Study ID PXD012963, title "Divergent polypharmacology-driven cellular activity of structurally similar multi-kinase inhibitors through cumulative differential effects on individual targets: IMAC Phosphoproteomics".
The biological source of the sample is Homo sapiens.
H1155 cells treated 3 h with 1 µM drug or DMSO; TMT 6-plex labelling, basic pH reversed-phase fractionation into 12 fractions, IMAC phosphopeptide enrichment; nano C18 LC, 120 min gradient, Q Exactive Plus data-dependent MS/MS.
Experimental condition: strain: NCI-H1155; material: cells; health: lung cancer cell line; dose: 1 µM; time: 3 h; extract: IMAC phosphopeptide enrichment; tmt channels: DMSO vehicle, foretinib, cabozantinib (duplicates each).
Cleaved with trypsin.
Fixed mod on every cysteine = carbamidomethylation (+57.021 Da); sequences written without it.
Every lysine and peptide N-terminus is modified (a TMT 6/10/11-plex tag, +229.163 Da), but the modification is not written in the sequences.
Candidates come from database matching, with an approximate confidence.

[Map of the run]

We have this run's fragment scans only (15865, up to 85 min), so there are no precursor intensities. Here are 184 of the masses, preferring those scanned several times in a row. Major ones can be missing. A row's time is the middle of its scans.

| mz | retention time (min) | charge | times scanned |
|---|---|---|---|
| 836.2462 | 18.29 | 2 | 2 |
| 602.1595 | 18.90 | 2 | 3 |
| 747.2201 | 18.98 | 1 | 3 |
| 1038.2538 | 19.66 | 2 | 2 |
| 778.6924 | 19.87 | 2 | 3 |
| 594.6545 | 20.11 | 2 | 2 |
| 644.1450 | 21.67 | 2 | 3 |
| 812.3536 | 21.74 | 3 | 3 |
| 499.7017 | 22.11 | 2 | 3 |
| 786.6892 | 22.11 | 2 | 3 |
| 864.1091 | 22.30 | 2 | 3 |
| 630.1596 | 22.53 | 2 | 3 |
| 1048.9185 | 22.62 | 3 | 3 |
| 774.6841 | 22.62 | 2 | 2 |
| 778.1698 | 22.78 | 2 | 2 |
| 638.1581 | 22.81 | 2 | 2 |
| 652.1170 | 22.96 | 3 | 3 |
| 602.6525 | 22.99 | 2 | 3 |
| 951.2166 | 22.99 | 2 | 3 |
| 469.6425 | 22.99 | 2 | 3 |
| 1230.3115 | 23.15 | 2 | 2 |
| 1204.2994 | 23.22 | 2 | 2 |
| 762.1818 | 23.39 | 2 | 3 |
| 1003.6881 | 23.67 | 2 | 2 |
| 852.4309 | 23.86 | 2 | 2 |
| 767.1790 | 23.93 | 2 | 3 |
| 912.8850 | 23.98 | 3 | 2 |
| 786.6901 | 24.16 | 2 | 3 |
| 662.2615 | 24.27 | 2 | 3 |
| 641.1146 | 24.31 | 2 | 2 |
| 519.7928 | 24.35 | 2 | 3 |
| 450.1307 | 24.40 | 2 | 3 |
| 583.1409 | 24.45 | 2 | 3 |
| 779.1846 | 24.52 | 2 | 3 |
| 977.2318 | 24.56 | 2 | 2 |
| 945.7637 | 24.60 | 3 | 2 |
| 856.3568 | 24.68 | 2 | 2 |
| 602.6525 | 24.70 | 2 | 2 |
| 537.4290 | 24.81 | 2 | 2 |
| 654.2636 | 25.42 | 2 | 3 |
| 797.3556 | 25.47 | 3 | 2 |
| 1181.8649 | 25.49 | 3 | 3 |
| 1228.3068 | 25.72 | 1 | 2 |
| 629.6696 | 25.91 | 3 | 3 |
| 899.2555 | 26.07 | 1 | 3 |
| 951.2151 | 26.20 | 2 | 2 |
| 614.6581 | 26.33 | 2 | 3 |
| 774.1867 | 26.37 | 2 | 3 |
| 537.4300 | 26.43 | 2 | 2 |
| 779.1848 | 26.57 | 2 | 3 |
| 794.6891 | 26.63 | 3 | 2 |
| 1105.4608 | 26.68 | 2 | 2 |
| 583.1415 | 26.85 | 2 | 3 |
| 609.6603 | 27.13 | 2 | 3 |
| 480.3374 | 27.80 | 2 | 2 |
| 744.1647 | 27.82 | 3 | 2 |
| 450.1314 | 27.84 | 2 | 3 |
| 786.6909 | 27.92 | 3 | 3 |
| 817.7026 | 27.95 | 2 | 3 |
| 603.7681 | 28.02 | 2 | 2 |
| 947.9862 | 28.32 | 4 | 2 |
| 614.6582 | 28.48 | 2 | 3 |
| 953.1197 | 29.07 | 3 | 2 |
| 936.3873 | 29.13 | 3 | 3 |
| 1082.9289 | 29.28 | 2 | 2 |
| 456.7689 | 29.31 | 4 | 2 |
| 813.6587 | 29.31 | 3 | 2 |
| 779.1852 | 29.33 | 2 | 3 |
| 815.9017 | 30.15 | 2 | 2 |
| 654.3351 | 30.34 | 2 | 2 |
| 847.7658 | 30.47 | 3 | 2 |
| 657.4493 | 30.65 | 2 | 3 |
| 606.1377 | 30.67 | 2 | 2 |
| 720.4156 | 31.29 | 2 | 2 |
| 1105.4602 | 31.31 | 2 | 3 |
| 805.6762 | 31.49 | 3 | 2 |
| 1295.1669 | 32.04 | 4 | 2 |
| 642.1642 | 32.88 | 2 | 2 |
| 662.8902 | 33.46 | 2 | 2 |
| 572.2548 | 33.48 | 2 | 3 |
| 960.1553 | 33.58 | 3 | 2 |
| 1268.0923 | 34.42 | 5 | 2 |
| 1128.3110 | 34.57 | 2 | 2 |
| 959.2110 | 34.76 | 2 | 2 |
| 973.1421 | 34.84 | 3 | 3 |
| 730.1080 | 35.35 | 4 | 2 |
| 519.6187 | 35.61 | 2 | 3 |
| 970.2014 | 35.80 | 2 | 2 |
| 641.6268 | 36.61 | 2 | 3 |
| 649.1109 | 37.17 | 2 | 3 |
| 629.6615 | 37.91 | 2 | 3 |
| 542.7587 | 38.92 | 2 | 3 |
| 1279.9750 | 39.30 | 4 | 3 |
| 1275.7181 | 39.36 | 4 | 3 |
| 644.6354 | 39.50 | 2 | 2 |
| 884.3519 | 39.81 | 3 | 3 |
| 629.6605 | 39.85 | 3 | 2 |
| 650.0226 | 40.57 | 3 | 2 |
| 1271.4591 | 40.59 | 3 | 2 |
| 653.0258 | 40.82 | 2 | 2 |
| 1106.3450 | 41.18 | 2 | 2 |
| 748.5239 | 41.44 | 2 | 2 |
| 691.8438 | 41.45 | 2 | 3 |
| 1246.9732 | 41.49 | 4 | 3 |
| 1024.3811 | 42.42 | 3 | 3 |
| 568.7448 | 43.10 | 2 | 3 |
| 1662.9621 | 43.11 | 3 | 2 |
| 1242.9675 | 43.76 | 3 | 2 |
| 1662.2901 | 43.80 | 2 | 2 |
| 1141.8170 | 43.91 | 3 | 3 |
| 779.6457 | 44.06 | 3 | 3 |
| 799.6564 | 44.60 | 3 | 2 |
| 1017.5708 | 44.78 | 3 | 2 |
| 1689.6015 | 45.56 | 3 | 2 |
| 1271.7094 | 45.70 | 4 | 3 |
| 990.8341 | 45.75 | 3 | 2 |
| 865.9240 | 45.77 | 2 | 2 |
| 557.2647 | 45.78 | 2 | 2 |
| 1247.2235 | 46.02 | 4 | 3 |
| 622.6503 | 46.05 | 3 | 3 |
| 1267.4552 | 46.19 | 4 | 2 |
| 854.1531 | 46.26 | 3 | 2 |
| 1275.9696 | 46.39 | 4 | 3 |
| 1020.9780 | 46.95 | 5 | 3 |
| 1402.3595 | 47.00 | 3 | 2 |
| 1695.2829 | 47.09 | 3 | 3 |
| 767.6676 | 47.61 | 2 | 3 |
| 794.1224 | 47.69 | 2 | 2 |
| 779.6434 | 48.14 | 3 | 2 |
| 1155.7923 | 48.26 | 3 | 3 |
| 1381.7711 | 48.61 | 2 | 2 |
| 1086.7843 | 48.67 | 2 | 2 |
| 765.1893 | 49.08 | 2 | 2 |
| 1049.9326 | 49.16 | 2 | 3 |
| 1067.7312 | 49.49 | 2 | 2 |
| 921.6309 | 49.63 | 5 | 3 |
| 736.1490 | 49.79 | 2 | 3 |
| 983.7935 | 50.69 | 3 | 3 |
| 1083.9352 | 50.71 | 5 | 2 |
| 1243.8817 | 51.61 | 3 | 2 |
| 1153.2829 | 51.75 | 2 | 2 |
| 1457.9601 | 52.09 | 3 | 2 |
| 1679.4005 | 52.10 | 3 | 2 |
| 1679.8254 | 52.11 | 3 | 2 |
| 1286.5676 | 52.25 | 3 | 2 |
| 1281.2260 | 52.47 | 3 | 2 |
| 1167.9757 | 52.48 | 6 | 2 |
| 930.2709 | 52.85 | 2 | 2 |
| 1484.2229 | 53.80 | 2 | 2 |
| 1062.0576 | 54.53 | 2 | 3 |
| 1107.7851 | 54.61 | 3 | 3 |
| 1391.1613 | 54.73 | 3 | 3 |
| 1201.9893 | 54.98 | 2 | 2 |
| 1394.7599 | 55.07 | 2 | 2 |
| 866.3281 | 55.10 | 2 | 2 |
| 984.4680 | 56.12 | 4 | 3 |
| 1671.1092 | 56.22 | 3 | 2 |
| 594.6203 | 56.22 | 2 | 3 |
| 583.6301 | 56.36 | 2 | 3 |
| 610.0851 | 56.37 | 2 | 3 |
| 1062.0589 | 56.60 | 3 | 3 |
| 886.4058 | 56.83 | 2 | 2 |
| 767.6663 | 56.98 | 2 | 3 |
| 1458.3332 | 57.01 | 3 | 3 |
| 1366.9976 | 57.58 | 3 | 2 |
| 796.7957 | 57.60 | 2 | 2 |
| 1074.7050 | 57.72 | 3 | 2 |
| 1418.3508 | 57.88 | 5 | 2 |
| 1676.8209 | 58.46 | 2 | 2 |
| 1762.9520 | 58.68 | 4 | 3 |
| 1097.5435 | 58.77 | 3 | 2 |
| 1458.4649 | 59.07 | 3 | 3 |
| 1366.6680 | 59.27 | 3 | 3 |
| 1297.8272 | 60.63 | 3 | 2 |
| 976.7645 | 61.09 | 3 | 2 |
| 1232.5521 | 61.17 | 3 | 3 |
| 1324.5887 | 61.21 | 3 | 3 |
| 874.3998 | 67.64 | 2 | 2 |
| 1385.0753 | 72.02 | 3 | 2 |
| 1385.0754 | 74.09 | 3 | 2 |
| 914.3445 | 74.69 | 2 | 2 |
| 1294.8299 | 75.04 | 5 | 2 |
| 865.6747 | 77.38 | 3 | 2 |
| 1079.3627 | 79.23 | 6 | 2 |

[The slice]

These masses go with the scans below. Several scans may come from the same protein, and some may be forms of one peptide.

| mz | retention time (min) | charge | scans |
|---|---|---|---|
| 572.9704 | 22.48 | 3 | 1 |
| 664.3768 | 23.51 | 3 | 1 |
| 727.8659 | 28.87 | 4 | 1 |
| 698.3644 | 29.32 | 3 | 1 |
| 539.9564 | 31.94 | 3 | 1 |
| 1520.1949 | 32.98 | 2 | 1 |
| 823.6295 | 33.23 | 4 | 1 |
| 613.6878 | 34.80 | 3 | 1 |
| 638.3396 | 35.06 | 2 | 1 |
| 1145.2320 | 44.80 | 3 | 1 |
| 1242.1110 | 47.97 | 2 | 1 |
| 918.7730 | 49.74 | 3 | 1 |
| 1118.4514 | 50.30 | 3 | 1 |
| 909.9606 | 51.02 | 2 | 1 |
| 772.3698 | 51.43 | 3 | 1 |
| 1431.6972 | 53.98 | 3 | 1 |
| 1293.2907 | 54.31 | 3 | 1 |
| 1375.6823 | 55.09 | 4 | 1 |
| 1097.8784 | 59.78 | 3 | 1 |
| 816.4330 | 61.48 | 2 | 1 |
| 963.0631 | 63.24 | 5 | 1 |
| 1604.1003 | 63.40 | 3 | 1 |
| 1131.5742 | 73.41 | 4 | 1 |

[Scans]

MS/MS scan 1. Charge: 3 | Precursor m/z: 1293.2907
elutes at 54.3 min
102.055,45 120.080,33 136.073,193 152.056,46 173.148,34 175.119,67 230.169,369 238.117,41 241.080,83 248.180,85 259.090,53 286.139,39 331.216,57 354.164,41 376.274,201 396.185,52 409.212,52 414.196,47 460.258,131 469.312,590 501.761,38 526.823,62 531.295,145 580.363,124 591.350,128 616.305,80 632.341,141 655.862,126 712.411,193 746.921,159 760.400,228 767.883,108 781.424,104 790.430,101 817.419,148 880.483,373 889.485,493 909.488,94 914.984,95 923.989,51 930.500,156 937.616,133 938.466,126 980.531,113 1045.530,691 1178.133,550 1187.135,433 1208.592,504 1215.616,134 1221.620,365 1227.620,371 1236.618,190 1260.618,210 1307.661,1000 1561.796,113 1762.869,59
What it could be:
1. TEATQGLDYVPSAGTIS(ph)PTSS(ph)LEEDKGFK with an M+2 precursor (65%)
2. TEATQGLDYVPS(ph)AGTISPTSS(ph)LEEDKGFK with an M+2 precursor (15%)
3. TEATQGLDYVPSAGT(ph)ISPTSS(ph)LEEDKGFK with an M+2 precursor (5%)
4. TEATQGLDYVPSAGTIS(ph)PTS(ph)SLEEDKGFK with an M+2 precursor (5%)
The fragments leave the site open.
Explained peaks (top candidate):
102.055,45[imm. E] 120.080,33[imm. F] 136.073,193[imm. Y] 152.056,46[?] 173.148,34[?] 175.119,67[?] 230.169,369[cleaved tag] 238.117,41[?] 241.080,83[int EE-H2O] 248.180,85[?] 259.090,53[int EE] 286.139,39[int GLD] 331.216,57[b(1)] 354.164,41[?] 376.274,201[y(1)] 396.185,52[?] 409.212,52[?] 414.196,47[int QGLD] 460.258,131[b(2)] 469.312,590[y(4) 2+] 501.761,38[?] 526.823,62[y(5) 2+] 531.295,145[b(3)] 580.363,124[y(3)] 591.350,128[y(6) 2+] 616.305,80[?] 632.341,141[b(4)] 655.862,126[y(7) 2+] 712.411,193[y(8) 2+] 746.921,159[y(9)-H3PO4 2+] 760.400,228[b(5)] 767.883,108[?] 781.424,104[?] 790.430,101[y(10)-H3PO4 2+] 817.419,148[b(6)] 880.483,373[?] 889.485,493[y(12)-H3PO4 2+] 909.488,94[?] 914.984,95[?] 923.989,51[?] 930.500,156[b(7)] 937.616,133[y(4)] 938.466,126[y(12) 2+] 980.531,113[?] 1045.530,691[b(8)] 1178.133,550[?] 1187.135,433[?] 1208.592,504[b(9)] 1215.616,134[?] 1221.620,365[?] 1227.620,371[?] 1236.618,190[?] 1260.618,210[?] 1307.661,1000[b(10)] 1561.796,113[?] 1762.869,59[?]

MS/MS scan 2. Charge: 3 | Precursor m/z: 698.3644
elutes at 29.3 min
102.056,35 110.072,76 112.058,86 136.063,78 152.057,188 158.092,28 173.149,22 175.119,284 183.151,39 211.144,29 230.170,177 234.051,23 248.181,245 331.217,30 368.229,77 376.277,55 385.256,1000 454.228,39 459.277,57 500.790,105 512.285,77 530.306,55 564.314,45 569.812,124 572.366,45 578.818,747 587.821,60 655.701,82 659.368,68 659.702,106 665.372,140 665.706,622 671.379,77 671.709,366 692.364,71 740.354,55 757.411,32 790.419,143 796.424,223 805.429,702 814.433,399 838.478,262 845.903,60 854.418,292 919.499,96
What it could be:
1. TQLSQGRSS(ph)PQLDPLR with an M+1 precursor (80%)
2. TQLSQGRS(ph)SPQLDPLR with an M+1 precursor (15%)
The fragments leave the site open.
Explained peaks (top candidate):
102.056,35[?] 110.072,76[?] 112.058,86[?] 136.063,78[?] 152.057,188[?] 158.092,28[y(1)-NH3] 173.149,22[?] 175.119,284[y(1)] 183.151,39[?] 211.144,29[int PL] 230.170,177[cleaved tag] 234.051,23[?] 248.181,245[?] 331.217,30[b(1)] 368.229,77[y(3)-NH3] 376.277,55[?] 385.256,1000[y(3)] 454.228,39[int PQLD] 459.277,57[b(2)] 500.790,105[b(7) 2+] 512.285,77[?] 530.306,55[?] 564.314,45[?] 569.812,124[?] 572.366,45[b(3)] 578.818,747[b(9)-H3PO4 2+] 587.821,60[?] 655.701,82[?] 659.368,68[?] 659.702,106[?] 665.372,140[precursor-H3PO4 3+] 665.706,622[precursor-H3PO4 3+ 13C] 671.379,77[?] 671.709,366[?] 692.364,71[?] 740.354,55[?] 757.411,32[?] 790.419,143[?] 796.424,223[?] 805.429,702[b(13)-H3PO4 2+] 814.433,399[?] 838.478,262[y(7)] 845.903,60[b(13)-NH3 2+] 854.418,292[b(13) 2+] 919.499,96[?]

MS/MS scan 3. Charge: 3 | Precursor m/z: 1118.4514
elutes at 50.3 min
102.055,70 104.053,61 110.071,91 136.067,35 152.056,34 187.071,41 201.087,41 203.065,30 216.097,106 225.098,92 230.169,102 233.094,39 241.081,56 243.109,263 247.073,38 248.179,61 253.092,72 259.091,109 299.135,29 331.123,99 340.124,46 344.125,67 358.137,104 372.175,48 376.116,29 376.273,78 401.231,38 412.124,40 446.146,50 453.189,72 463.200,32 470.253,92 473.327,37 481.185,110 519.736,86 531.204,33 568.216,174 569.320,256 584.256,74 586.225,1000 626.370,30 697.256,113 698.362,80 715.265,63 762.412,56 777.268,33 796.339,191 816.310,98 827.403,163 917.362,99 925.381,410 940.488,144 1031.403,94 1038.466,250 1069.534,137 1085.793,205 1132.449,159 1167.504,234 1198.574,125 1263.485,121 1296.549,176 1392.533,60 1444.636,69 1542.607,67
What it could be:
1. GNS(ph)VEELEEM(ox)DSQDAEMTNTTEPMDHS with an M+2 precursor (55%)
2. GNS(ph)VEELEEMDSQDAEM(ox)TNTTEPMDHS with an M+2 precursor (40%)
The fragments leave the site open.
Explained peaks (top candidate):
102.055,70[imm. E] 104.053,61[imm. M] 110.071,91[imm. H] 136.067,35[?] 152.056,34[?] 187.071,41[int DA] 201.087,41[int AE] 203.065,30[int DS] 216.097,106[int SQ] 225.098,92[y(2)-H2O] 230.169,102[cleaved tag] 233.094,39[int MT] 241.081,56[int EE-H2O] 243.109,263[y(2)] 247.073,38[int MD] 248.179,61[?] 253.092,72[int DH] 259.091,109[int EE] 299.135,29[?] 331.123,99[int DSQ] 340.124,46[y(3)-H2O] 344.125,67[int PMD] 358.137,104[y(3)] 372.175,48[int EEL] 376.116,29[?] 376.273,78[?] 401.231,38[b(2)] 412.124,40[?] 446.146,50[int DSQD] 453.189,72[?] 463.200,32[?] 470.253,92[b(3)-H3PO4] 473.327,37[?] 481.185,110[int PMDH] 519.736,86[?] 531.204,33[?] 568.216,174[y(5)-H2O] 569.320,256[b(4)-H3PO4] 584.256,74[?] 586.225,1000[y(5)] 626.370,30[?] 697.256,113[y(6)-H2O] 698.362,80[b(5)-H3PO4] 715.265,63[y(6)] 762.412,56[?] 777.268,33[?] 796.339,191[b(5)] 816.310,98[y(7)] 827.403,163[b(6)-H3PO4] 917.362,99[y(8)] 925.381,410[b(6)] 940.488,144[b(7)-H3PO4] 1031.403,94[y(9)] 1038.466,250[b(7)] 1069.534,137[b(8)-H3PO4] 1085.793,205[?] 1132.449,159[y(10)] 1167.504,234[b(8)] 1198.574,125[b(9)-H3PO4] 1263.485,121[y(11)] 1296.549,176[b(9)] 1392.533,60[y(12)] 1444.636,69[?] 1542.607,67[?]

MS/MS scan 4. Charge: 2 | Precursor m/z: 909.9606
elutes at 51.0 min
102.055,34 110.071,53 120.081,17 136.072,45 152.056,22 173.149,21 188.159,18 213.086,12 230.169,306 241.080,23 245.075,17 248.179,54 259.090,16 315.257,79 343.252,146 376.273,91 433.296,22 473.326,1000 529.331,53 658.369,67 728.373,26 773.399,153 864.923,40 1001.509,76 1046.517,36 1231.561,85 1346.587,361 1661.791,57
What it could be:
1. IWEDLDDDDPK (99%)
Explained peaks:
102.055,34[imm. E] 110.071,53[?] 120.081,17[?] 136.072,45[?] 152.056,22[?] 173.149,21[?] 188.159,18[?] 213.086,12[int DP] 230.169,306[cleaved tag] 241.080,23[?] 245.075,17[int ED] 248.179,54[?] 259.090,16[?] 315.257,79[a(1)] 343.252,146[b(1)] 376.273,91[y(1)] 433.296,22[?] 473.326,1000[y(2)] 529.331,53[b(2)] 658.369,67[b(3)] 728.373,26[?] 773.399,153[b(4)] 864.923,40[?] 1001.509,76[b(6)] 1046.517,36[y(7)] 1231.561,85[b(8)] 1346.587,361[b(9)] 1661.791,57[?]

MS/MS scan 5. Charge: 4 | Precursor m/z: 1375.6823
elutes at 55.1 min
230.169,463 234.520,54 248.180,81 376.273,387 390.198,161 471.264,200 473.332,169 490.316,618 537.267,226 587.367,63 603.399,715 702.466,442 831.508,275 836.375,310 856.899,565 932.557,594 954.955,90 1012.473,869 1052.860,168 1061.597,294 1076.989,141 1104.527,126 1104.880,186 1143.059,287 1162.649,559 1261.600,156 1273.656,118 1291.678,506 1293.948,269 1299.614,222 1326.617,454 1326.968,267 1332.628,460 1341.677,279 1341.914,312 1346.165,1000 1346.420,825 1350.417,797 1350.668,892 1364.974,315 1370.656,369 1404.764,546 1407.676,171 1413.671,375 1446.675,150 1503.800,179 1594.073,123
What it could be:
1. CFPSDETCEKPVDETTKLTQTS(ph)STEQLNVLETETEVLNK with an M+2 precursor (20%)
2. CFPSDETCEKPVDETTKLTQTSS(ph)TEQLNVLETETEVLNK with an M+2 precursor (20%)
3. CFPSDETCEKPVDETTKLT(ph)QTSSTEQLNVLETETEVLNK with an M+2 precursor (10%)
4. CFPSDETCEKPVDETTKLTQT(ph)SSTEQLNVLETETEVLNK with an M+2 precursor (10%)
The fragments leave the site open.
Explained peaks (top candidate):
230.169,463[cleaved tag] 234.520,54[?] 248.180,81[?] 376.273,387[y(1)] 390.198,161[b(1)] 471.264,200[?] 473.332,169[?] 490.316,618[y(2)] 537.267,226[b(2)] 587.367,63[?] 603.399,715[y(3)] 702.466,442[y(4)] 831.508,275[y(5)] 836.375,310[b(5)] 856.899,565[b(10) 2+] 932.557,594[y(6)] 954.955,90[b(12) 2+] 1012.473,869[b(13) 2+] 1052.860,168[?] 1061.597,294[y(7)] 1076.989,141[b(14) 2+] 1104.527,126[?] 1104.880,186[?] 1143.059,287[?] 1162.649,559[y(8)] 1261.600,156[?] 1273.656,118[?] 1291.678,506[y(9)] 1293.948,269[?] 1299.614,222[?] 1326.617,454[?] 1326.968,267[?] 1332.628,460[?] 1341.677,279[?] 1341.914,312[?] 1346.165,1000[?] 1346.420,825[?] 1350.417,797[?] 1350.668,892[?] 1364.974,315[?] 1370.656,369[?] 1404.764,546[y(10)] 1407.676,171[?] 1413.671,375[?] 1446.675,150[?] 1503.800,179[?] 1594.073,123[?]

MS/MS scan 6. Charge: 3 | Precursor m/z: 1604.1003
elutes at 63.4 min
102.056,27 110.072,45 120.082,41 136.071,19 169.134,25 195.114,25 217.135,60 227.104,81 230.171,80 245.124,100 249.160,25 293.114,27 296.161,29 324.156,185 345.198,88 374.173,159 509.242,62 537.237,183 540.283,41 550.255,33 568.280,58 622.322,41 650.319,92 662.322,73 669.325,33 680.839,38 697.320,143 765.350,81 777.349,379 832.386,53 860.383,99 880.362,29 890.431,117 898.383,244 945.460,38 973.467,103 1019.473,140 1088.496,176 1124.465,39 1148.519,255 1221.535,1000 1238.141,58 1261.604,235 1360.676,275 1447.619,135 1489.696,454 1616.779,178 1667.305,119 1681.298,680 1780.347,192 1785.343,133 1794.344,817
What it could be:
1. DTSEDIEELVEPVAAHGPKIEEEEQEPEPPEPFEYIDD with an M+1 precursor (85%)
Explained peaks:
102.056,27[imm. E] 110.072,45[imm. H] 120.082,41[imm. F] 136.071,19[?] 169.134,25[?] 195.114,25[int PP] 217.135,60[?] 227.104,81[int EP] 230.171,80[cleaved tag] 245.124,100[?] 249.160,25[?] 293.114,27[int EY] 296.161,29[?] 324.156,185[int PEP] 345.198,88[b(1)] 374.173,159[int EPF] 509.242,62[?] 537.237,183[int PFEY] 540.283,41[?] 550.255,33[int PEPPE] 568.280,58[int PPEPF] 622.322,41[?] 650.319,92[int PFEYI] 662.322,73[b(4)] 669.325,33[?] 680.839,38[?] 697.320,143[int PPEPFE] 765.350,81[int PFEYID] 777.349,379[b(5)] 832.386,53[?] 860.383,99[?] 880.362,29[?] 890.431,117[b(6)] 898.383,244[y(7)] 945.460,38[?] 973.467,103[?] 1019.473,140[b(7)] 1088.496,176[?] 1124.465,39[?] 1148.519,255[b(8)] 1221.535,1000[y(10)] 1238.141,58[?] 1261.604,235[b(9)] 1360.676,275[b(10)] 1447.619,135[y(12)] 1489.696,454[b(11)] 1616.779,178[?] 1667.305,119[?] 1681.298,680[?] 1780.347,192[?] 1785.343,133[?] 1794.344,817[?]

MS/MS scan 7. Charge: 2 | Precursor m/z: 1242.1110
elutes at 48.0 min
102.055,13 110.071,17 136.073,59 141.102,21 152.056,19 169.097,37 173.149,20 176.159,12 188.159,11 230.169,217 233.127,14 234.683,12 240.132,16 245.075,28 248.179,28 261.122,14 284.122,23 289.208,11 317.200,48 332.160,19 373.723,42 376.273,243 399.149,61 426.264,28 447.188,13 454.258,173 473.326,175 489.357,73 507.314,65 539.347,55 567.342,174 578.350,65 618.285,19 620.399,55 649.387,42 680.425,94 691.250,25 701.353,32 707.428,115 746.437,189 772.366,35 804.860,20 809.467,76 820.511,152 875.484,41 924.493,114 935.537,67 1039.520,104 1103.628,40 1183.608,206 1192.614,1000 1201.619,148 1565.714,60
What it could be:
1. SHILEDDENS(ph)VDISMLK (99%)
Explained peaks:
102.055,13[imm. E] 110.071,17[imm. H] 136.073,59[?] 141.102,21[?] 152.056,19[?] 169.097,37[?] 173.149,20[?] 176.159,12[?] 188.159,11[?] 230.169,217[cleaved tag] 233.127,14[?] 234.683,12[?] 240.132,16[?] 245.075,28[int ED] 248.179,28[?] 261.122,14[?] 284.122,23[?] 289.208,11[a(1)] 317.200,48[b(1)] 332.160,19[int ISM] 373.723,42[?] 376.273,243[y(1)] 399.149,61[?] 426.264,28[a(2)] 447.188,13[int DISM] 454.258,173[b(2)] 473.326,175[?] 489.357,73[y(2)] 507.314,65[?] 539.347,55[a(3)] 567.342,174[b(3)] 578.350,65[?] 618.285,19[?] 620.399,55[y(3)] 649.387,42[?] 680.425,94[b(4)] 691.250,25[?] 701.353,32[?] 707.428,115[y(4)] 746.437,189[?] 772.366,35[?] 804.860,20[?] 809.467,76[b(5)] 820.511,152[y(5)] 875.484,41[?] 924.493,114[b(6)] 935.537,67[y(6)] 1039.520,104[b(7)] 1103.628,40[y(8)-H3PO4] 1183.608,206[?] 1192.614,1000[?] 1201.619,148[?] 1565.714,60[b(12)-H3PO4]

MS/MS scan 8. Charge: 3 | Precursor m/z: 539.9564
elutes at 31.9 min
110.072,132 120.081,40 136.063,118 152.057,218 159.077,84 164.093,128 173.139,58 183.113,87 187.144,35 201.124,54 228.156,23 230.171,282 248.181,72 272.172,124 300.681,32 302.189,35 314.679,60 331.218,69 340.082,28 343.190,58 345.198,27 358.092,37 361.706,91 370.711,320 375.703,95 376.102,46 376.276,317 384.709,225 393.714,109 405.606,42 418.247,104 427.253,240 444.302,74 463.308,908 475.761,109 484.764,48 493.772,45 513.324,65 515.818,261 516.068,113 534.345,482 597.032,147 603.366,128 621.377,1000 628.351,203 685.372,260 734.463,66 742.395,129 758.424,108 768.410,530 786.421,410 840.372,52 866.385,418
What it could be:
1. TIS(ph)DGTISASK (99%)
Explained peaks:
110.072,132[?] 120.081,40[?] 136.063,118[?] 152.057,218[?] 159.077,84[int GT] 164.093,128[?] 173.139,58[?] 183.113,87[int IS-H2O] 187.144,35[?] 201.124,54[int IS] 228.156,23[?] 230.171,282[cleaved tag] 248.181,72[?] 272.172,124[?] 300.681,32[?] 302.189,35[y(4)-H2O 2+] 314.679,60[?] 331.218,69[b(1)] 340.082,28[?] 343.190,58[?] 345.198,27[?] 358.092,37[?] 361.706,91[?] 370.711,320[?] 375.703,95[?] 376.102,46[?] 376.276,317[y(1)] 384.709,225[?] 393.714,109[?] 405.606,42[?] 418.247,104[?] 427.253,240[?] 444.302,74[b(2)] 463.308,908[y(2)] 475.761,109[?] 484.764,48[?] 493.772,45[?] 513.324,65[b(3)-H3PO4] 515.818,261[?] 516.068,113[?] 534.345,482[y(3)] 597.032,147[?] 603.366,128[y(4)-H2O] 621.377,1000[y(4)] 628.351,203[b(4)-H3PO4] 685.372,260[b(5)-H3PO4] 734.463,66[y(5)] 742.395,129[?] 758.424,108[?] 768.410,530[?] 786.421,410[b(6)-H3PO4] 840.372,52[?] 866.385,418[b(6)-H2O]

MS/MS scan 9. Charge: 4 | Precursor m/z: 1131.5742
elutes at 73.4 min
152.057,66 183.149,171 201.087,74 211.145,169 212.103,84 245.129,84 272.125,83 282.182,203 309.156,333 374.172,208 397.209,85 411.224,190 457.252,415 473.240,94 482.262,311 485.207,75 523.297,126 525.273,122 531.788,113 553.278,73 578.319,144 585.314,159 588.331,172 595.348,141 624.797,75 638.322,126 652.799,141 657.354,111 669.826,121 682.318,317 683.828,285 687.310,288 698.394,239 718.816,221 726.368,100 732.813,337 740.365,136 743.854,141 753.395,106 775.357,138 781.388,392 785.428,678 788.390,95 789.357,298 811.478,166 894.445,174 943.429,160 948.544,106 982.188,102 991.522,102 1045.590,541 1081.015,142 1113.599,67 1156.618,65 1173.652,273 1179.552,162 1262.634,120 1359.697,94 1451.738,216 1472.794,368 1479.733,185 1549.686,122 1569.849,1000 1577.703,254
What it could be:
1. RSDS(ph)MTFLGCIPPNPFEVPLAEAIPLADQPHLLQPNAR with an M+2 precursor (65%)
2. RSDSMT(ph)FLGCIPPNPFEVPLAEAIPLADQPHLLQPNAR with an M+2 precursor (30%)
The fragments leave the site open.
Explained peaks (top candidate):
152.057,66[?] 183.149,171[int IP-CO] 201.087,74[int AE] 211.145,169[int IP] 212.103,84[int PN] 245.129,84[int PF] 272.125,83[int AEA] 282.182,203[int PLA] 309.156,333[int PPN] 374.172,208[int PFE] 397.209,85[int PLAD] 411.224,190[int PLAE] 457.252,415[y(4)] 473.240,94[int PFEV] 482.262,311[int PLAEA] 485.207,75[b(6)-H2O 2+] 523.297,126[y(9) 2+] 525.273,122[?] 531.788,113[?] 553.278,73[int PPNPF] 578.319,144[?] 585.314,159[y(5)] 588.331,172[b(3)] 595.348,141[int PLAEAI] 624.797,75[?] 638.322,126[?] 652.799,141[b(9) 2+] 657.354,111[b(4)-H3PO4] 669.826,121[?] 682.318,317[int PPNPFE] 683.828,285[b(10)-H3PO4 2+] 687.310,288[?] 698.394,239[y(6)] 718.816,221[?] 726.368,100[?] 732.813,337[b(10) 2+] 740.365,136[b(11)-H3PO4 2+] 743.854,141[?] 753.395,106[?] 775.357,138[?] 781.388,392[?] 785.428,678[y(14) 2+] 788.390,95[b(5)-H3PO4] 789.357,298[b(11) 2+] 811.478,166[y(7)] 894.445,174[b(14)-H3PO4 2+] 943.429,160[b(14) 2+] 948.544,106[y(8)] 982.188,102[y(27) 3+] 991.522,102[?] 1045.590,541[y(9)] 1081.015,142[b(17)-H3PO4 2+] 1113.599,67[?] 1156.618,65[y(10)-NH3] 1173.652,273[y(10)] 1179.552,162[b(18) 2+] 1262.634,120[?] 1359.697,94[?] 1451.738,216[?] 1472.794,368[y(13)] 1479.733,185[b(11)-H3PO4] 1549.686,122[?] 1569.849,1000[y(14)] 1577.703,254[b(11)]

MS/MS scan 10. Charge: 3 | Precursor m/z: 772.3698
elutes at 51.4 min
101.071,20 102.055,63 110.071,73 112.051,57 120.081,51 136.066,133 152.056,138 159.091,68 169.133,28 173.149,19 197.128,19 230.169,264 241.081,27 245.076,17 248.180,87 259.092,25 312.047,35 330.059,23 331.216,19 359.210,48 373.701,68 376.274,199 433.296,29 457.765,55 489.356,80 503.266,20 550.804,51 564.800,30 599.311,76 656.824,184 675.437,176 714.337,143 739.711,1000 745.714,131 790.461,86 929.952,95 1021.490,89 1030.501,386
What it could be:
1. EGSSRPVWS(ph)DDDWLK (98%)
Explained peaks:
101.071,20[?] 102.055,63[imm. E] 110.071,73[?] 112.051,57[?] 120.081,51[?] 136.066,133[?] 152.056,138[?] 159.091,68[imm. W] 169.133,28[int PV-CO] 173.149,19[?] 197.128,19[int PV] 230.169,264[cleaved tag] 241.081,27[?] 245.076,17[?] 248.180,87[?] 259.092,25[?] 312.047,35[?] 330.059,23[?] 331.216,19[a(1)] 359.210,48[b(1)] 373.701,68[b(5) 2+] 376.274,199[y(1)] 433.296,29[?] 457.765,55[?] 489.356,80[y(2)] 503.266,20[b(3)] 550.804,51[?] 564.800,30[b(8) 2+] 599.311,76[b(9)-H3PO4 2+] 656.824,184[b(10)-H3PO4 2+] 675.437,176[y(3)] 714.337,143[b(11)-H3PO4 2+] 739.711,1000[precursor-H3PO4 3+] 745.714,131[?] 790.461,86[y(4)] 929.952,95[?] 1021.490,89[?] 1030.501,386[?]

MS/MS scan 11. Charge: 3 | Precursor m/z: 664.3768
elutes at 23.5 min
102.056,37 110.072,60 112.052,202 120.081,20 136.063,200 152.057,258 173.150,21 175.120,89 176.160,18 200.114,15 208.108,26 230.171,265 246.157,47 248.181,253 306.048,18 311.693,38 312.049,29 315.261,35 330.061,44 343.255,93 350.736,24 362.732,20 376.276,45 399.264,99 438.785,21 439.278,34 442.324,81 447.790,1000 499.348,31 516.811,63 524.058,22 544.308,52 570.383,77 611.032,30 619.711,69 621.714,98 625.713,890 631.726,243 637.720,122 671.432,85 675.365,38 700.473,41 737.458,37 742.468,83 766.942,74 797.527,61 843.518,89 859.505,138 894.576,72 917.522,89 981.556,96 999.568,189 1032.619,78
What it could be:
1. LVGATATSS(ph)PPPKAR (90%)
2. LVGATATS(ph)SPPPKAR (10%)
The fragments leave the site open.
Explained peaks (top candidate):
102.056,37[?] 110.072,60[?] 112.052,202[?] 120.081,20[?] 136.063,200[?] 152.057,258[?] 173.150,21[?] 175.120,89[y(1)] 176.160,18[?] 200.114,15[?] 208.108,26[?] 230.171,265[cleaved tag] 246.157,47[y(2)] 248.181,253[?] 306.048,18[?] 311.693,38[?] 312.049,29[?] 315.261,35[a(1)] 330.061,44[?] 343.255,93[b(1)] 350.736,24[y(4) 2+] 362.732,20[?] 376.276,45[?] 399.264,99[y(5) 2+] 438.785,21[?] 439.278,34[y(6)-NH3 2+] 442.324,81[b(2)] 447.790,1000[y(6) 2+] 499.348,31[b(3)] 516.811,63[?] 524.058,22[?] 544.308,52[?] 570.383,77[b(4)] 611.032,30[?] 619.711,69[?] 621.714,98[?] 625.713,890[?] 631.726,243[?] 637.720,122[?] 671.432,85[b(5)] 675.365,38[?] 700.473,41[y(4)] 737.458,37[?] 742.468,83[b(6)] 766.942,74[?] 797.527,61[y(5)] 843.518,89[b(7)] 859.505,138[?] 894.576,72[y(6)] 917.522,89[?] 981.556,96[?] 999.568,189[b(9)-H3PO4] 1032.619,78[?]

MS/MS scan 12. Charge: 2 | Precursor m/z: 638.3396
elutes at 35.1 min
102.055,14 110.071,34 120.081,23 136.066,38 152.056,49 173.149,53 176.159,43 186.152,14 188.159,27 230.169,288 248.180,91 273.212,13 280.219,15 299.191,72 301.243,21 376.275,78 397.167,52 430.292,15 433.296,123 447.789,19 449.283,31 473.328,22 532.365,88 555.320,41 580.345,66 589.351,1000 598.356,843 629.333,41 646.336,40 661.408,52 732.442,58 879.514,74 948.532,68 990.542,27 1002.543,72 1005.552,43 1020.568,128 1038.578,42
What it could be:
1. S(ph)FAEVGK (99%)
Explained peaks:
102.055,14[imm. E] 110.071,34[?] 120.081,23[imm. F] 136.066,38[?] 152.056,49[?] 173.149,53[?] 176.159,43[?] 186.152,14[?] 188.159,27[?] 230.169,288[cleaved tag] 248.180,91[?] 273.212,13[?] 280.219,15[?] 299.191,72[?] 301.243,21[?] 376.275,78[y(1)] 397.167,52[b(1)] 430.292,15[?] 433.296,123[y(2)] 447.789,19[?] 449.283,31[?] 473.328,22[?] 532.365,88[y(3)] 555.320,41[?] 580.345,66[?] 589.351,1000[precursor-H3PO4 2+] 598.356,843[?] 629.333,41[precursor-H2O 2+] 646.336,40[b(4)-H3PO4] 661.408,52[y(4)] 732.442,58[y(5)] 879.514,74[y(6)] 948.532,68[?] 990.542,27[?] 1002.543,72[?] 1005.552,43[?] 1020.568,128[?] 1038.578,42[?]

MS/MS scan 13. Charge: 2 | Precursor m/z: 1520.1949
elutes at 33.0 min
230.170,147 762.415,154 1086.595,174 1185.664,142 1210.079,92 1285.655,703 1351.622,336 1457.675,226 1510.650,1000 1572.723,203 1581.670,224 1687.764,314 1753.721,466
What it could be:
1. LERENAEVDGDDDAEEMEAKAED with an M+1 precursor (60%)
Explained peaks:
230.170,147[cleaved tag] 762.415,154[y(5)] 1086.595,174[?] 1185.664,142[?] 1210.079,92[?] 1285.655,703[b(9)] 1351.622,336[y(10)] 1457.675,226[?] 1510.650,1000[?] 1572.723,203[b(12)] 1581.670,224[y(12)] 1687.764,314[b(13)] 1753.721,466[y(14)]

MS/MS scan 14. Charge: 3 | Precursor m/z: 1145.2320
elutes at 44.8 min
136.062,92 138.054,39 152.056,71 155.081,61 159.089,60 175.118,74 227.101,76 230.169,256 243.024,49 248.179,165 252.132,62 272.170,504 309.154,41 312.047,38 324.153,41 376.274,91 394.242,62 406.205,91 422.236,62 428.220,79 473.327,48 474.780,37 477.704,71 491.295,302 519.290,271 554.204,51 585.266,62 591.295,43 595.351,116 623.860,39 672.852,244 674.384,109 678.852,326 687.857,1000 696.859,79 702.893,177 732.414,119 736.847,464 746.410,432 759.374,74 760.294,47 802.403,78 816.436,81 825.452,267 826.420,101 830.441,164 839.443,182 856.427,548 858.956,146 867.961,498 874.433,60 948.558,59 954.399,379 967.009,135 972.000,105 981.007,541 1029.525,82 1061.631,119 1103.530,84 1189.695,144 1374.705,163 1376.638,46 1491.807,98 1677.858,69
What it could be:
1. MKETIQGTGSWGPEPPGPGIPPAYSS(ph)PR with an M+1 precursor (90%)
2. MKETIQGTGSWGPEPPGPGIPPAYS(ph)SPR with an M+1 precursor (10%)
The fragments leave the site open.
Explained peaks (top candidate):
136.062,92[?] 138.054,39[?] 152.056,71[?] 155.081,61[int GP] 159.089,60[imm. W] 175.118,74[y(1)] 227.101,76[int PE] 230.169,256[cleaved tag] 243.024,49[?] 248.179,165[?] 252.132,62[int PPG] 272.170,504[y(2)] 309.154,41[int PGPG] 312.047,38[?] 324.153,41[int PEP] 376.274,91[?] 394.242,62[?] 406.205,91[int PPGPG] 422.236,62[int PGPGI] 428.220,79[y(4)-H3PO4] 473.327,48[?] 474.780,37[b(4) 2+] 477.704,71[y(8) 2+] 491.295,302[?] 519.290,271[int PPGPGI] 554.204,51[?] 585.266,62[?] 591.295,43[?] 595.351,116[b(6) 2+] 623.860,39[b(7) 2+] 672.852,244[?] 674.384,109[b(8) 2+] 678.852,326[?] 687.857,1000[y(14)-H3PO4 2+] 696.859,79[?] 702.893,177[b(9) 2+] 732.414,119[?] 736.847,464[y(14) 2+] 746.410,432[b(10) 2+] 759.374,74[y(7)-H3PO4] 760.294,47[y(6)] 802.403,78[?] 816.436,81[?] 825.452,267[?] 826.420,101[?] 830.441,164[b(11)-H2O 2+] 839.443,182[b(11) 2+] 856.427,548[y(8)-H3PO4] 858.956,146[b(12)-H2O 2+] 867.961,498[b(12) 2+] 874.433,60[?] 948.558,59[b(4)] 954.399,379[y(8)] 967.009,135[?] 972.000,105[b(14)-H2O 2+] 981.007,541[b(14) 2+] 1029.525,82[b(15) 2+] 1061.631,119[b(5)] 1103.530,84[?] 1189.695,144[b(6)] 1374.705,163[y(14)-H3PO4] 1376.638,46[?] 1491.807,98[b(10)] 1677.858,69[?]

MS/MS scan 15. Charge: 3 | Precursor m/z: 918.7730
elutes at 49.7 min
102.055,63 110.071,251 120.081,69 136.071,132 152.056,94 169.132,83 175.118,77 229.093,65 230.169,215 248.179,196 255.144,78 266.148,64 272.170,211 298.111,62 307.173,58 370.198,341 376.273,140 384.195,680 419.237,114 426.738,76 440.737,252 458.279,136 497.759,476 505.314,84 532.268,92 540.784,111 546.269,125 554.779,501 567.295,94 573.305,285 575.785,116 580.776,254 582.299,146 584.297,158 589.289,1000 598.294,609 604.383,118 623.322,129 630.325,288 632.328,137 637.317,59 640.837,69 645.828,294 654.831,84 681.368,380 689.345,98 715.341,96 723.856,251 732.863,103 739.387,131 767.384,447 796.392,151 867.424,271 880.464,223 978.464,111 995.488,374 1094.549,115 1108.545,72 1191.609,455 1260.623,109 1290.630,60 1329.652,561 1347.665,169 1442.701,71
What it could be:
1. LDDGHLNNSLSS(ph)PVQADVYFPR with an M+1 precursor (75%)
2. LDDGHLNNSLS(ph)SPVQADVYFPR with an M+1 precursor (20%)
The fragments leave the site open.
Explained peaks (top candidate):
102.055,63[?] 110.071,251[imm. H] 120.081,69[imm. F] 136.071,132[?] 152.056,94[?] 169.132,83[?] 175.118,77[y(1)] 229.093,65[int NN] 230.169,215[cleaved tag] 248.179,196[?] 255.144,78[y(2)-NH3] 266.148,64[?] 272.170,211[y(2)] 298.111,62[?] 307.173,58[?] 370.198,341[?] 376.273,140[?] 384.195,680[b(5) 2+] 419.237,114[y(3)] 426.738,76[?] 440.737,252[b(6) 2+] 458.279,136[b(2)] 497.759,476[b(7) 2+] 505.314,84[?] 532.268,92[?] 540.784,111[?] 546.269,125[b(8)-NH3 2+] 554.779,501[b(8) 2+] 567.295,94[?] 573.305,285[b(3)] 575.785,116[?] 580.776,254[?] 582.299,146[y(4)] 584.297,158[?] 589.289,1000[b(9)-H2O 2+] 598.294,609[b(9) 2+] 604.383,118[?] 623.322,129[?] 630.325,288[b(4)] 632.328,137[?] 637.317,59[?] 640.837,69[?] 645.828,294[b(10)-H2O 2+] 654.831,84[b(10) 2+] 681.368,380[y(5)] 689.345,98[b(11)-H2O 2+] 715.341,96[?] 723.856,251[?] 732.863,103[b(12)-H3PO4 2+] 739.387,131[a(5)] 767.384,447[b(5)] 796.392,151[y(6)] 867.424,271[y(7)] 880.464,223[b(6)] 978.464,111[y(8)-NH3] 995.488,374[y(8)] 1094.549,115[y(9)] 1108.545,72[b(8)] 1191.609,455[y(10)] 1260.623,109[y(11)-H3PO4] 1290.630,60[?] 1329.652,561[?] 1347.665,169[y(12)-H3PO4] 1442.701,71[?]

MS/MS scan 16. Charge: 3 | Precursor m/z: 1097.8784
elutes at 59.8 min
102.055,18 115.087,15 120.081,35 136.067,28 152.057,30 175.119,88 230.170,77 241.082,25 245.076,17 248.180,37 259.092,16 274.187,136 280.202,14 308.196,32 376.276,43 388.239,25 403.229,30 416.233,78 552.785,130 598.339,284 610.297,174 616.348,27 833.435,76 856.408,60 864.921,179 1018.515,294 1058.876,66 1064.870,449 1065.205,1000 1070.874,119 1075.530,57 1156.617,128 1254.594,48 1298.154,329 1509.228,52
What it could be:
1. GELSPS(ph)FLNPPLPPSIDDRDLSTEEVR with an M+2 precursor (65%)
2. GELS(ph)PSFLNPPLPPSIDDRDLSTEEVR with an M+2 precursor (25%)
The fragments leave the site open.
Explained peaks (top candidate):
102.055,18[imm. E] 115.087,15[?] 120.081,35[imm. F] 136.067,28[?] 152.057,30[?] 175.119,88[y(1)] 230.170,77[cleaved tag] 241.082,25[int EE-H2O] 245.076,17[?] 248.180,37[?] 259.092,16[int EE] 274.187,136[y(2)] 280.202,14[?] 308.196,32[int PPL] 376.276,43[?] 388.239,25[a(2)] 403.229,30[y(3)] 416.233,78[b(2)] 552.785,130[y(9) 2+] 598.339,284[b(4)-H2O] 610.297,174[y(10) 2+] 616.348,27[b(4)] 833.435,76[y(7)] 856.408,60[y(15)-NH3 2+] 864.921,179[y(15) 2+] 1018.515,294[y(18) 2+] 1058.876,66[?] 1064.870,449[?] 1065.205,1000[?] 1070.874,119[?] 1075.530,57[y(19) 2+] 1156.617,128[b(9)-H3PO4] 1254.594,48[b(9)] 1298.154,329[?] 1509.228,52[?]

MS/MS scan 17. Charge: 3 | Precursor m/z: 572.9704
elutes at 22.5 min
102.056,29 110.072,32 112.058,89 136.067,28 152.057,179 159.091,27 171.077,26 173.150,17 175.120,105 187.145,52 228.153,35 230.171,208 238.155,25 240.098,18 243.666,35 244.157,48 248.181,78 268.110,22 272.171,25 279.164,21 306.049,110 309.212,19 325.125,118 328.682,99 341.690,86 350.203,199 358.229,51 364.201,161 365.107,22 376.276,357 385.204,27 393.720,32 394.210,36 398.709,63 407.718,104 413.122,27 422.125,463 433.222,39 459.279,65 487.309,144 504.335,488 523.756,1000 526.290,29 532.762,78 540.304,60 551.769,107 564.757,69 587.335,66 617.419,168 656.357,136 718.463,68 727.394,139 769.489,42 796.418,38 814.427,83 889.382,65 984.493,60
What it could be:
1. QTQS(ph)ASSTLQK (99%)
Explained peaks:
102.056,29[?] 110.072,32[?] 112.058,89[?] 136.067,28[?] 152.057,179[?] 159.091,27[?] 171.077,26[?] 173.150,17[?] 175.120,105[?] 187.145,52[?] 228.153,35[?] 230.171,208[cleaved tag] 238.155,25[?] 240.098,18[?] 243.666,35[?] 244.157,48[y(2)-NH3 2+] 248.181,78[?] 268.110,22[?] 272.171,25[?] 279.164,21[?] 306.049,110[?] 309.212,19[y(3) 2+] 325.125,118[?] 328.682,99[?] 341.690,86[?] 350.203,199[?] 358.229,51[b(1)] 364.201,161[?] 365.107,22[?] 376.276,357[y(1)] 385.204,27[?] 393.720,32[?] 394.210,36[?] 398.709,63[?] 407.718,104[?] 413.122,27[?] 422.125,463[?] 433.222,39[?] 459.279,65[b(2)] 487.309,144[y(2)-NH3] 504.335,488[y(2)] 523.756,1000[?] 526.290,29[?] 532.762,78[?] 540.304,60[?] 551.769,107[?] 564.757,69[?] 587.335,66[b(3)] 617.419,168[y(3)] 656.357,136[b(4)-H3PO4] 718.463,68[y(4)] 727.394,139[b(5)-H3PO4] 769.489,42[?] 796.418,38[?] 814.427,83[b(6)-H3PO4] 889.382,65[?] 984.493,60[?]

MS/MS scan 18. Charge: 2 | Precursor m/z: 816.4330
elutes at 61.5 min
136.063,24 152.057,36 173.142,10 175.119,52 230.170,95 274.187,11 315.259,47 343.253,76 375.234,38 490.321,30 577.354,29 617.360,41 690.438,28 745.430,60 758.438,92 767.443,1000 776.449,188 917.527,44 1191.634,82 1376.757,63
What it could be:
1. IFSLS(ph)GTLETVR (60%)
2. IFSLSGT(ph)LETVR (40%)
The fragments leave the site open.
Explained peaks (top candidate):
136.063,24[?] 152.057,36[?] 173.142,10[?] 175.119,52[y(1)] 230.170,95[cleaved tag] 274.187,11[y(2)] 315.259,47[a(1)] 343.253,76[b(1)] 375.234,38[y(3)] 490.321,30[b(2)] 577.354,29[b(3)] 617.360,41[y(5)] 690.438,28[b(4)] 745.430,60[?] 758.438,92[?] 767.443,1000[precursor-H3PO4 2+] 776.449,188[?] 917.527,44[b(7)-H3PO4] 1191.634,82[y(11)-H3PO4] 1376.757,63[?]

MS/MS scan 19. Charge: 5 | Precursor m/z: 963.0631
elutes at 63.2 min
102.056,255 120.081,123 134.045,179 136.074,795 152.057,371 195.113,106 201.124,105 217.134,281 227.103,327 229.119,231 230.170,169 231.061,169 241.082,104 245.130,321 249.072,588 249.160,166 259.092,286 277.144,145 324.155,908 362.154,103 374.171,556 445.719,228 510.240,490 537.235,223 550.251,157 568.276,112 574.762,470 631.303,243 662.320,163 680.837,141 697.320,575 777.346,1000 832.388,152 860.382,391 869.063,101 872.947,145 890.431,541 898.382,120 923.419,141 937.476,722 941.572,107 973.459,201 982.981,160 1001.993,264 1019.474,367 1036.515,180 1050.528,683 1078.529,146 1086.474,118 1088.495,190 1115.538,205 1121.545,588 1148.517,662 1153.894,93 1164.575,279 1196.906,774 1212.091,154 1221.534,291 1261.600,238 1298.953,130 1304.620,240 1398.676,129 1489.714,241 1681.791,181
What it could be:
1. DTSEDIEELVEPVAAHGPKIEEEEQEPEPPEPFEYIDD with an M+2 precursor (85%)
Explained peaks:
102.056,255[imm. E] 120.081,123[imm. F] 134.045,179[y(1)] 136.074,795[imm. Y] 152.057,371[?] 195.113,106[?] 201.124,105[?] 217.134,281[?] 227.103,327[?] 229.119,231[?] 230.170,169[cleaved tag] 231.061,169[y(2)-H2O] 241.082,104[?] 245.130,321[?] 249.072,588[y(2)] 249.160,166[?] 259.092,286[?] 277.144,145[?] 324.155,908[int PEP] 362.154,103[y(3)] 374.171,556[int EPF] 445.719,228[?] 510.240,490[?] 537.235,223[int PFEY] 550.251,157[int PEPPE] 568.276,112[int PPEPF] 574.762,470[?] 631.303,243[?] 662.320,163[b(4)] 680.837,141[?] 697.320,575[int PPEPFE] 777.346,1000[b(5)] 832.388,152[?] 860.382,391[?] 869.063,101[?] 872.947,145[?] 890.431,541[b(6)] 898.382,120[y(7)] 923.419,141[?] 937.476,722[?] 941.572,107[?] 973.459,201[?] 982.981,160[b(16) 2+] 1001.993,264[?] 1019.474,367[b(7)] 1036.515,180[?] 1050.528,683[?] 1078.529,146[b(25) 3+] 1086.474,118[?] 1088.495,190[?] 1115.538,205[?] 1121.545,588[b(26) 3+] 1148.517,662[b(8)] 1153.894,93[b(27) 3+] 1164.575,279[?] 1196.906,774[b(28) 3+] 1212.091,154[?] 1221.534,291[y(10)] 1261.600,238[b(9)] 1298.953,130[?] 1304.620,240[?] 1398.676,129[?] 1489.714,241[b(11)] 1681.791,181[?]

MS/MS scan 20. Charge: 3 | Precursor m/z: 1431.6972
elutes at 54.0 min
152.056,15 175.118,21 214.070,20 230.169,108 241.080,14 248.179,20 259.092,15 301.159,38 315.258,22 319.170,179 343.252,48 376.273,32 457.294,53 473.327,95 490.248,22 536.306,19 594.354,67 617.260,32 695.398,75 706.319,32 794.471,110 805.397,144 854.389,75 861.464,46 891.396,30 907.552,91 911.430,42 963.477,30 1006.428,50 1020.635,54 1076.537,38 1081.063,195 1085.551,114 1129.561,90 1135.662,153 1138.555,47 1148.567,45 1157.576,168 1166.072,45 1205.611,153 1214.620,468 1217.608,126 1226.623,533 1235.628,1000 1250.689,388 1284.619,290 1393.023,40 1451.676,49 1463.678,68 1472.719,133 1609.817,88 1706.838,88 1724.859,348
What it could be:
1. INHTVILDDPFDDPPDLLIPDRS(ph)PEPTREQLDSGR with an M+1 precursor (80%)
2. INHTVILDDPFDDPPDLLIPDRSPEPT(ph)REQLDSGR with an M+1 precursor (10%)
The fragments leave the site open.
Explained peaks (top candidate):
152.056,15[?] 175.118,21[y(1)] 214.070,20[?] 230.169,108[cleaved tag] 241.080,14[?] 248.179,20[?] 259.092,15[?] 301.159,38[y(3)-H2O] 315.258,22[a(1)] 319.170,179[y(3)] 343.252,48[b(1)] 376.273,32[?] 457.294,53[b(2)] 473.327,95[?] 490.248,22[?] 536.306,19[int PPDLL] 594.354,67[b(3)] 617.260,32[?] 695.398,75[b(4)] 706.319,32[?] 794.471,110[b(5)] 805.397,144[y(14)-H3PO4 2+] 854.389,75[y(14) 2+] 861.464,46[?] 891.396,30[?] 907.552,91[b(6)] 911.430,42[?] 963.477,30[?] 1006.428,50[?] 1020.635,54[b(7)] 1076.537,38[?] 1081.063,195[y(19)-H3PO4 2+] 1085.551,114[?] 1129.561,90[?] 1135.662,153[b(8)] 1138.555,47[?] 1148.567,45[?] 1157.576,168[?] 1166.072,45[?] 1205.611,153[?] 1214.620,468[?] 1217.608,126[?] 1226.623,533[?] 1235.628,1000[y(22)-H3PO4 2+] 1250.689,388[b(9)] 1284.619,290[y(22) 2+] 1393.023,40[?] 1451.676,49[?] 1463.678,68[?] 1472.719,133[y(26)-H3PO4 2+] 1609.817,88[?] 1706.838,88[b(13)-H2O] 1724.859,348[b(13)]

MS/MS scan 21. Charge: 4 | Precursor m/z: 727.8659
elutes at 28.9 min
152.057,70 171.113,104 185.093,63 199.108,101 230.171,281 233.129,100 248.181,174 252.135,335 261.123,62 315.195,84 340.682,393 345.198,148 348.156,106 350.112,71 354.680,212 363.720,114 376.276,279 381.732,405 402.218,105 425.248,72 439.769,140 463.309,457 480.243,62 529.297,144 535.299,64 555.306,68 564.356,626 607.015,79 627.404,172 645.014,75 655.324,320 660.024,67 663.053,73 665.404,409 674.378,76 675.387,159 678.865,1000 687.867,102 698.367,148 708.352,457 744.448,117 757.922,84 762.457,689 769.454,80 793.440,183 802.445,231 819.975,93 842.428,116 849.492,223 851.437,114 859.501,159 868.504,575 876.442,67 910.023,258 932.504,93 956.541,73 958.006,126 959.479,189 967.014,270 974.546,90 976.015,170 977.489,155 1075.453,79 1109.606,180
What it could be:
1. DGPS(ph)SAPAT(ph)PTKAPYSPTTSK (45%)
2. DGPSS(ph)APAT(ph)PTKAPYSPTTSK (45%)
The fragments leave the site open.
Explained peaks (top candidate):
152.057,70[?] 171.113,104[int PT-CO] 185.093,63[int SP] 199.108,101[int PT] 230.171,281[cleaved tag] 233.129,100[int PY-CO] 248.181,174[?] 252.135,335[?] 261.123,62[int PY] 315.195,84[?] 340.682,393[?] 345.198,148[b(1)] 348.156,106[int PYS] 350.112,71[int PAT(ph)] 354.680,212[?] 363.720,114[?] 376.276,279[y(1)] 381.732,405[y(5) 2+] 402.218,105[b(2)] 425.248,72[y(6) 2+] 439.769,140[?] 463.309,457[y(2)] 480.243,62[?] 529.297,144[?] 535.299,64[?] 555.306,68[y(8) 2+] 564.356,626[y(3)] 607.015,79[?] 627.404,172[int PTKA] 645.014,75[?] 655.324,320[b(5)-H3PO4] 660.024,67[?] 663.053,73[?] 665.404,409[y(4)] 674.378,76[?] 675.387,159[?] 678.865,1000[?] 687.867,102[?] 698.367,148[?] 708.352,457[?] 744.448,117[y(5)-H2O] 757.922,84[?] 762.457,689[y(5)] 769.454,80[y(10) 2+] 793.440,183[?] 802.445,231[?] 819.975,93[y(11) 2+] 842.428,116[?] 849.492,223[y(6)] 851.437,114[b(13)-H3PO4 2+] 859.501,159[y(12)-H2O 2+] 868.504,575[y(12) 2+] 876.442,67[?] 910.023,258[y(13)-H3PO4 2+] 932.504,93[?] 956.541,73[?] 958.006,126[?] 959.479,189[?] 967.014,270[?] 974.546,90[?] 976.015,170[?] 977.489,155[?] 1075.453,79[?] 1109.606,180[y(8)]

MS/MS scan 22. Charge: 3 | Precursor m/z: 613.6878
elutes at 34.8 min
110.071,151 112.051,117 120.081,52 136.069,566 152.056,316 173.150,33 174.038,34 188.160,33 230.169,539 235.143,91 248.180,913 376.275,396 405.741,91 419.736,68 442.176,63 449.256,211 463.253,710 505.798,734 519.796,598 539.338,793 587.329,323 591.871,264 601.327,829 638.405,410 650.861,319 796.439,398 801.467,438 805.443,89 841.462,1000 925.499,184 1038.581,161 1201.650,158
What it could be:
1. GQS(ph)VKYVYK (90%)
Explained peaks:
110.071,151[?] 112.051,117[?] 120.081,52[?] 136.069,566[?] 152.056,316[?] 173.150,33[?] 174.038,34[?] 188.160,33[?] 230.169,539[cleaved tag] 235.143,91[?] 248.180,913[?] 376.275,396[y(1)] 405.741,91[?] 419.736,68[?] 442.176,63[?] 449.256,211[?] 463.253,710[?] 505.798,734[?] 519.796,598[b(5) 2+] 539.338,793[y(2)] 587.329,323[?] 591.871,264[?] 601.327,829[b(6) 2+] 638.405,410[y(3)] 650.861,319[b(7) 2+] 796.439,398[?] 801.467,438[y(4)] 805.443,89[?] 841.462,1000[?] 925.499,184[?] 1038.581,161[b(5)] 1201.650,158[b(6)]

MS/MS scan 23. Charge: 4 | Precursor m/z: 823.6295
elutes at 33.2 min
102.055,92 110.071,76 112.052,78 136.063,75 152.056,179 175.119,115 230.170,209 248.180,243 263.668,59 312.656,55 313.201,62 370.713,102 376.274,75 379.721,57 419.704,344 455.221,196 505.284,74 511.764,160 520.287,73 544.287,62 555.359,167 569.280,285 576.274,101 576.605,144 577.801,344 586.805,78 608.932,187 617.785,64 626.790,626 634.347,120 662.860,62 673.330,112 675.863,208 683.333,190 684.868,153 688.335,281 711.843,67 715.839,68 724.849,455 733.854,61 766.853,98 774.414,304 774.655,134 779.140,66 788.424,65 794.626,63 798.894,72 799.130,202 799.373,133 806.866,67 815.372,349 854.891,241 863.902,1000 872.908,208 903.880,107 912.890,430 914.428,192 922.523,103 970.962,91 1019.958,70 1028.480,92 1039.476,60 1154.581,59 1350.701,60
What it could be:
1. ARS(ph)VDALDDLTPPSTAESGSRS(ph)PTSNGGR with an M+1 precursor (45%)
2. ARS(ph)VDALDDLTPPSTAESGS(ph)RSPTSNGGR with an M+1 precursor (10%)
3. ARS(ph)VDALDDLTPPSTAES(ph)GSRSPTSNGGR with an M+1 precursor (10%)
4. ARS(ph)VDALDDLTPPS(ph)TAESGSRSPTSNGGR with an M+1 precursor (10%)
The fragments leave the site open.
Explained peaks (top candidate):
102.055,92[imm. E] 110.071,76[?] 112.052,78[?] 136.063,75[?] 152.056,179[?] 175.119,115[y(1)] 230.170,209[cleaved tag] 248.180,243[?] 263.668,59[b(3)-H3PO4 2+] 312.656,55[b(3) 2+] 313.201,62[b(4)-H3PO4 2+] 370.713,102[b(5)-H3PO4 2+] 376.274,75[?] 379.721,57[?] 419.704,344[b(5) 2+] 455.221,196[b(6) 2+] 505.284,74[?] 511.764,160[b(7) 2+] 520.287,73[b(8)-H3PO4 2+] 544.287,62[?] 555.359,167[?] 569.280,285[b(8) 2+] 576.274,101[?] 576.605,144[?] 577.801,344[b(9)-H3PO4 2+] 586.805,78[?] 608.932,187[y(18) 3+] 617.785,64[b(9)-H2O 2+] 626.790,626[b(9) 2+] 634.347,120[b(10)-H3PO4 2+] 662.860,62[?] 673.330,112[?] 675.863,208[?] 683.333,190[b(10) 2+] 684.868,153[b(11)-H3PO4 2+] 688.335,281[y(7)] 711.843,67[?] 715.839,68[?] 724.849,455[b(11)-H2O 2+] 733.854,61[b(11) 2+] 766.853,98[y(16)-H3PO4 2+] 774.414,304[?] 774.655,134[?] 779.140,66[?] 788.424,65[?] 794.626,63[?] 798.894,72[?] 799.130,202[?] 799.373,133[?] 806.866,67[?] 815.372,349[y(17)-H3PO4 2+] 854.891,241[?] 863.902,1000[y(18)-H3PO4 2+] 872.908,208[?] 903.880,107[?] 912.890,430[y(18) 2+] 914.428,192[y(19)-H3PO4 2+] 922.523,103[?] 970.962,91[y(20)-H3PO4 2+] 1019.958,70[y(20) 2+] 1028.480,92[y(21)-H3PO4 2+] 1039.476,60[?] 1154.581,59[?] 1350.701,60[?]

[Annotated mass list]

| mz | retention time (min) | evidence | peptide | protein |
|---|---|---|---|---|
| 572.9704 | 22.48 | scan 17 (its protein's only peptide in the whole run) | QTQS(ph)ASSTLQK | MAP4K4 (rests on one peptide) |
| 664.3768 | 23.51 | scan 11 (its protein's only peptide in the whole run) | LVGATATSS(ph)PPPKAR (site uncertain) | FYTTD1 (rests on one peptide) |
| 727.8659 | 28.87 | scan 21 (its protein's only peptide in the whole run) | DGPS(ph)SAPAT(ph)PTKAPYSPTTSK (site uncertain) | VCPIP1 (rests on one peptide) |
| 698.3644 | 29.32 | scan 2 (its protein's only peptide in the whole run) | TQLSQGRSS(ph)PQLDPLR with an M+1 precursor (site uncertain) | LSM14A (rests on one peptide) |
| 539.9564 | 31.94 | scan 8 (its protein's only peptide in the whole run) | TIS(ph)DGTISASK | FNBP1L (rests on one peptide) |
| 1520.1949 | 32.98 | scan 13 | LERENAEVDGDDDAEEMEAKAED with an M+1 precursor (uncertain) | EIF2S1, if the peptide is right |
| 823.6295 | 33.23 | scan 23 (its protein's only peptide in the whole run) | ARS(ph)VDALDDLTPPSTAESGSRS(ph)PTSNGGR with an M+1 precursor (site uncertain) | LSR (rests on one peptide) |
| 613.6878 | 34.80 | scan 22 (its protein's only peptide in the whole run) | GQS(ph)VKYVYK | RGP1 (rests on one peptide) |
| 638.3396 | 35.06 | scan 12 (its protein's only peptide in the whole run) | S(ph)FAEVGK | SLC4A8 (rests on one peptide) |
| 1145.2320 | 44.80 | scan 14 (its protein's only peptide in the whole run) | MKETIQGTGSWGPEPPGPGIPPAYSS(ph)PR with an M+1 precursor (site uncertain) | SENP3 (rests on one peptide) |
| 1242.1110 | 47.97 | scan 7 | SHILEDDENS(ph)VDISMLK | WDHD1 |
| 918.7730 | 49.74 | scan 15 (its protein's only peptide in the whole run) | LDDGHLNNSLSS(ph)PVQADVYFPR with an M+1 precursor (site uncertain) | LGALSL (rests on one peptide) |
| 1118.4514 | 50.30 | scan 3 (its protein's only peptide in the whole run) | GNS(ph)VEELEEM(ox)DSQDAEMTNTTEPMDHS with an M+2 precursor (site uncertain) | VCPIP1 (rests on one peptide) |
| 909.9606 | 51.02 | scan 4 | IWEDLDDDDPK | WDHD1 |
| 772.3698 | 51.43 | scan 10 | EGSSRPVWS(ph)DDDWLK | PPIE |
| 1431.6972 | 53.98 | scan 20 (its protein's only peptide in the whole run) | INHTVILDDPFDDPPDLLIPDRS(ph)PEPTREQLDSGR with an M+1 precursor (site uncertain) | PPIL4 (rests on one peptide) |
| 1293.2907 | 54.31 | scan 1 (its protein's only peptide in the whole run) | TEATQGLDYVPSAGTIS(ph)PTSS(ph)LEEDKGFK with an M+2 precursor (site uncertain) | MAP1A (rests on one peptide) |
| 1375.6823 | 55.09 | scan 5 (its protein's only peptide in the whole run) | CFPSDETCEKPVDETTKLTQTS(ph)STEQLNVLETETEVLNK with an M+2 precursor (only a guess) | WDR44, if the peptide is right (rests on one peptide) |
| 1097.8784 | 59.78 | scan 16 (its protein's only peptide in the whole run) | GELSPS(ph)FLNPPLPPSIDDRDLSTEEVR with an M+2 precursor (site uncertain) | MAP1A (rests on one peptide) |
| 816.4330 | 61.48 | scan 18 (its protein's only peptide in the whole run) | IFSLS(ph)GTLETVR (site uncertain) | POLDIP2 (rests on one peptide) |
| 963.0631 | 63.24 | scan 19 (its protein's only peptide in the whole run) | DTSEDIEELVEPVAAHGPKIEEEEQEPEPPEPFEYIDD with an M+2 precursor | PSMD1 (rests on one peptide) |
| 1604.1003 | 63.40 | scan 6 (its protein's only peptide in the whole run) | DTSEDIEELVEPVAAHGPKIEEEEQEPEPPEPFEYIDD with an M+1 precursor | PSMD1 (rests on one peptide) |
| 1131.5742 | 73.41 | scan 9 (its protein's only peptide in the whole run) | RSDS(ph)MTFLGCIPPNPFEVPLAEAIPLADQPHLLQPNAR with an M+2 precursor (site uncertain) | UBR5 (rests on one peptide) |

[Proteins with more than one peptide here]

- Scans 1 and 16: 2 peptides of Microtubule-associated protein 1A (MAP1A, P78559). These scans cover residues 880-908 and 2446-2472 of its 2803 residues.
- Scans 3 and 21: 2 peptides of Deubiquitinating protein VCPIP1 (VCPIP1, Q96JH7). These scans cover residues 753-773 and 1196-1222 of its 1222 residues.
- Scans 4 and 7: 2 peptides of WD repeat and HMG-box DNA-binding protein 1 (WDHD1, O75717). These scans cover residues 39-49 and 374-390 of its 1129 residues.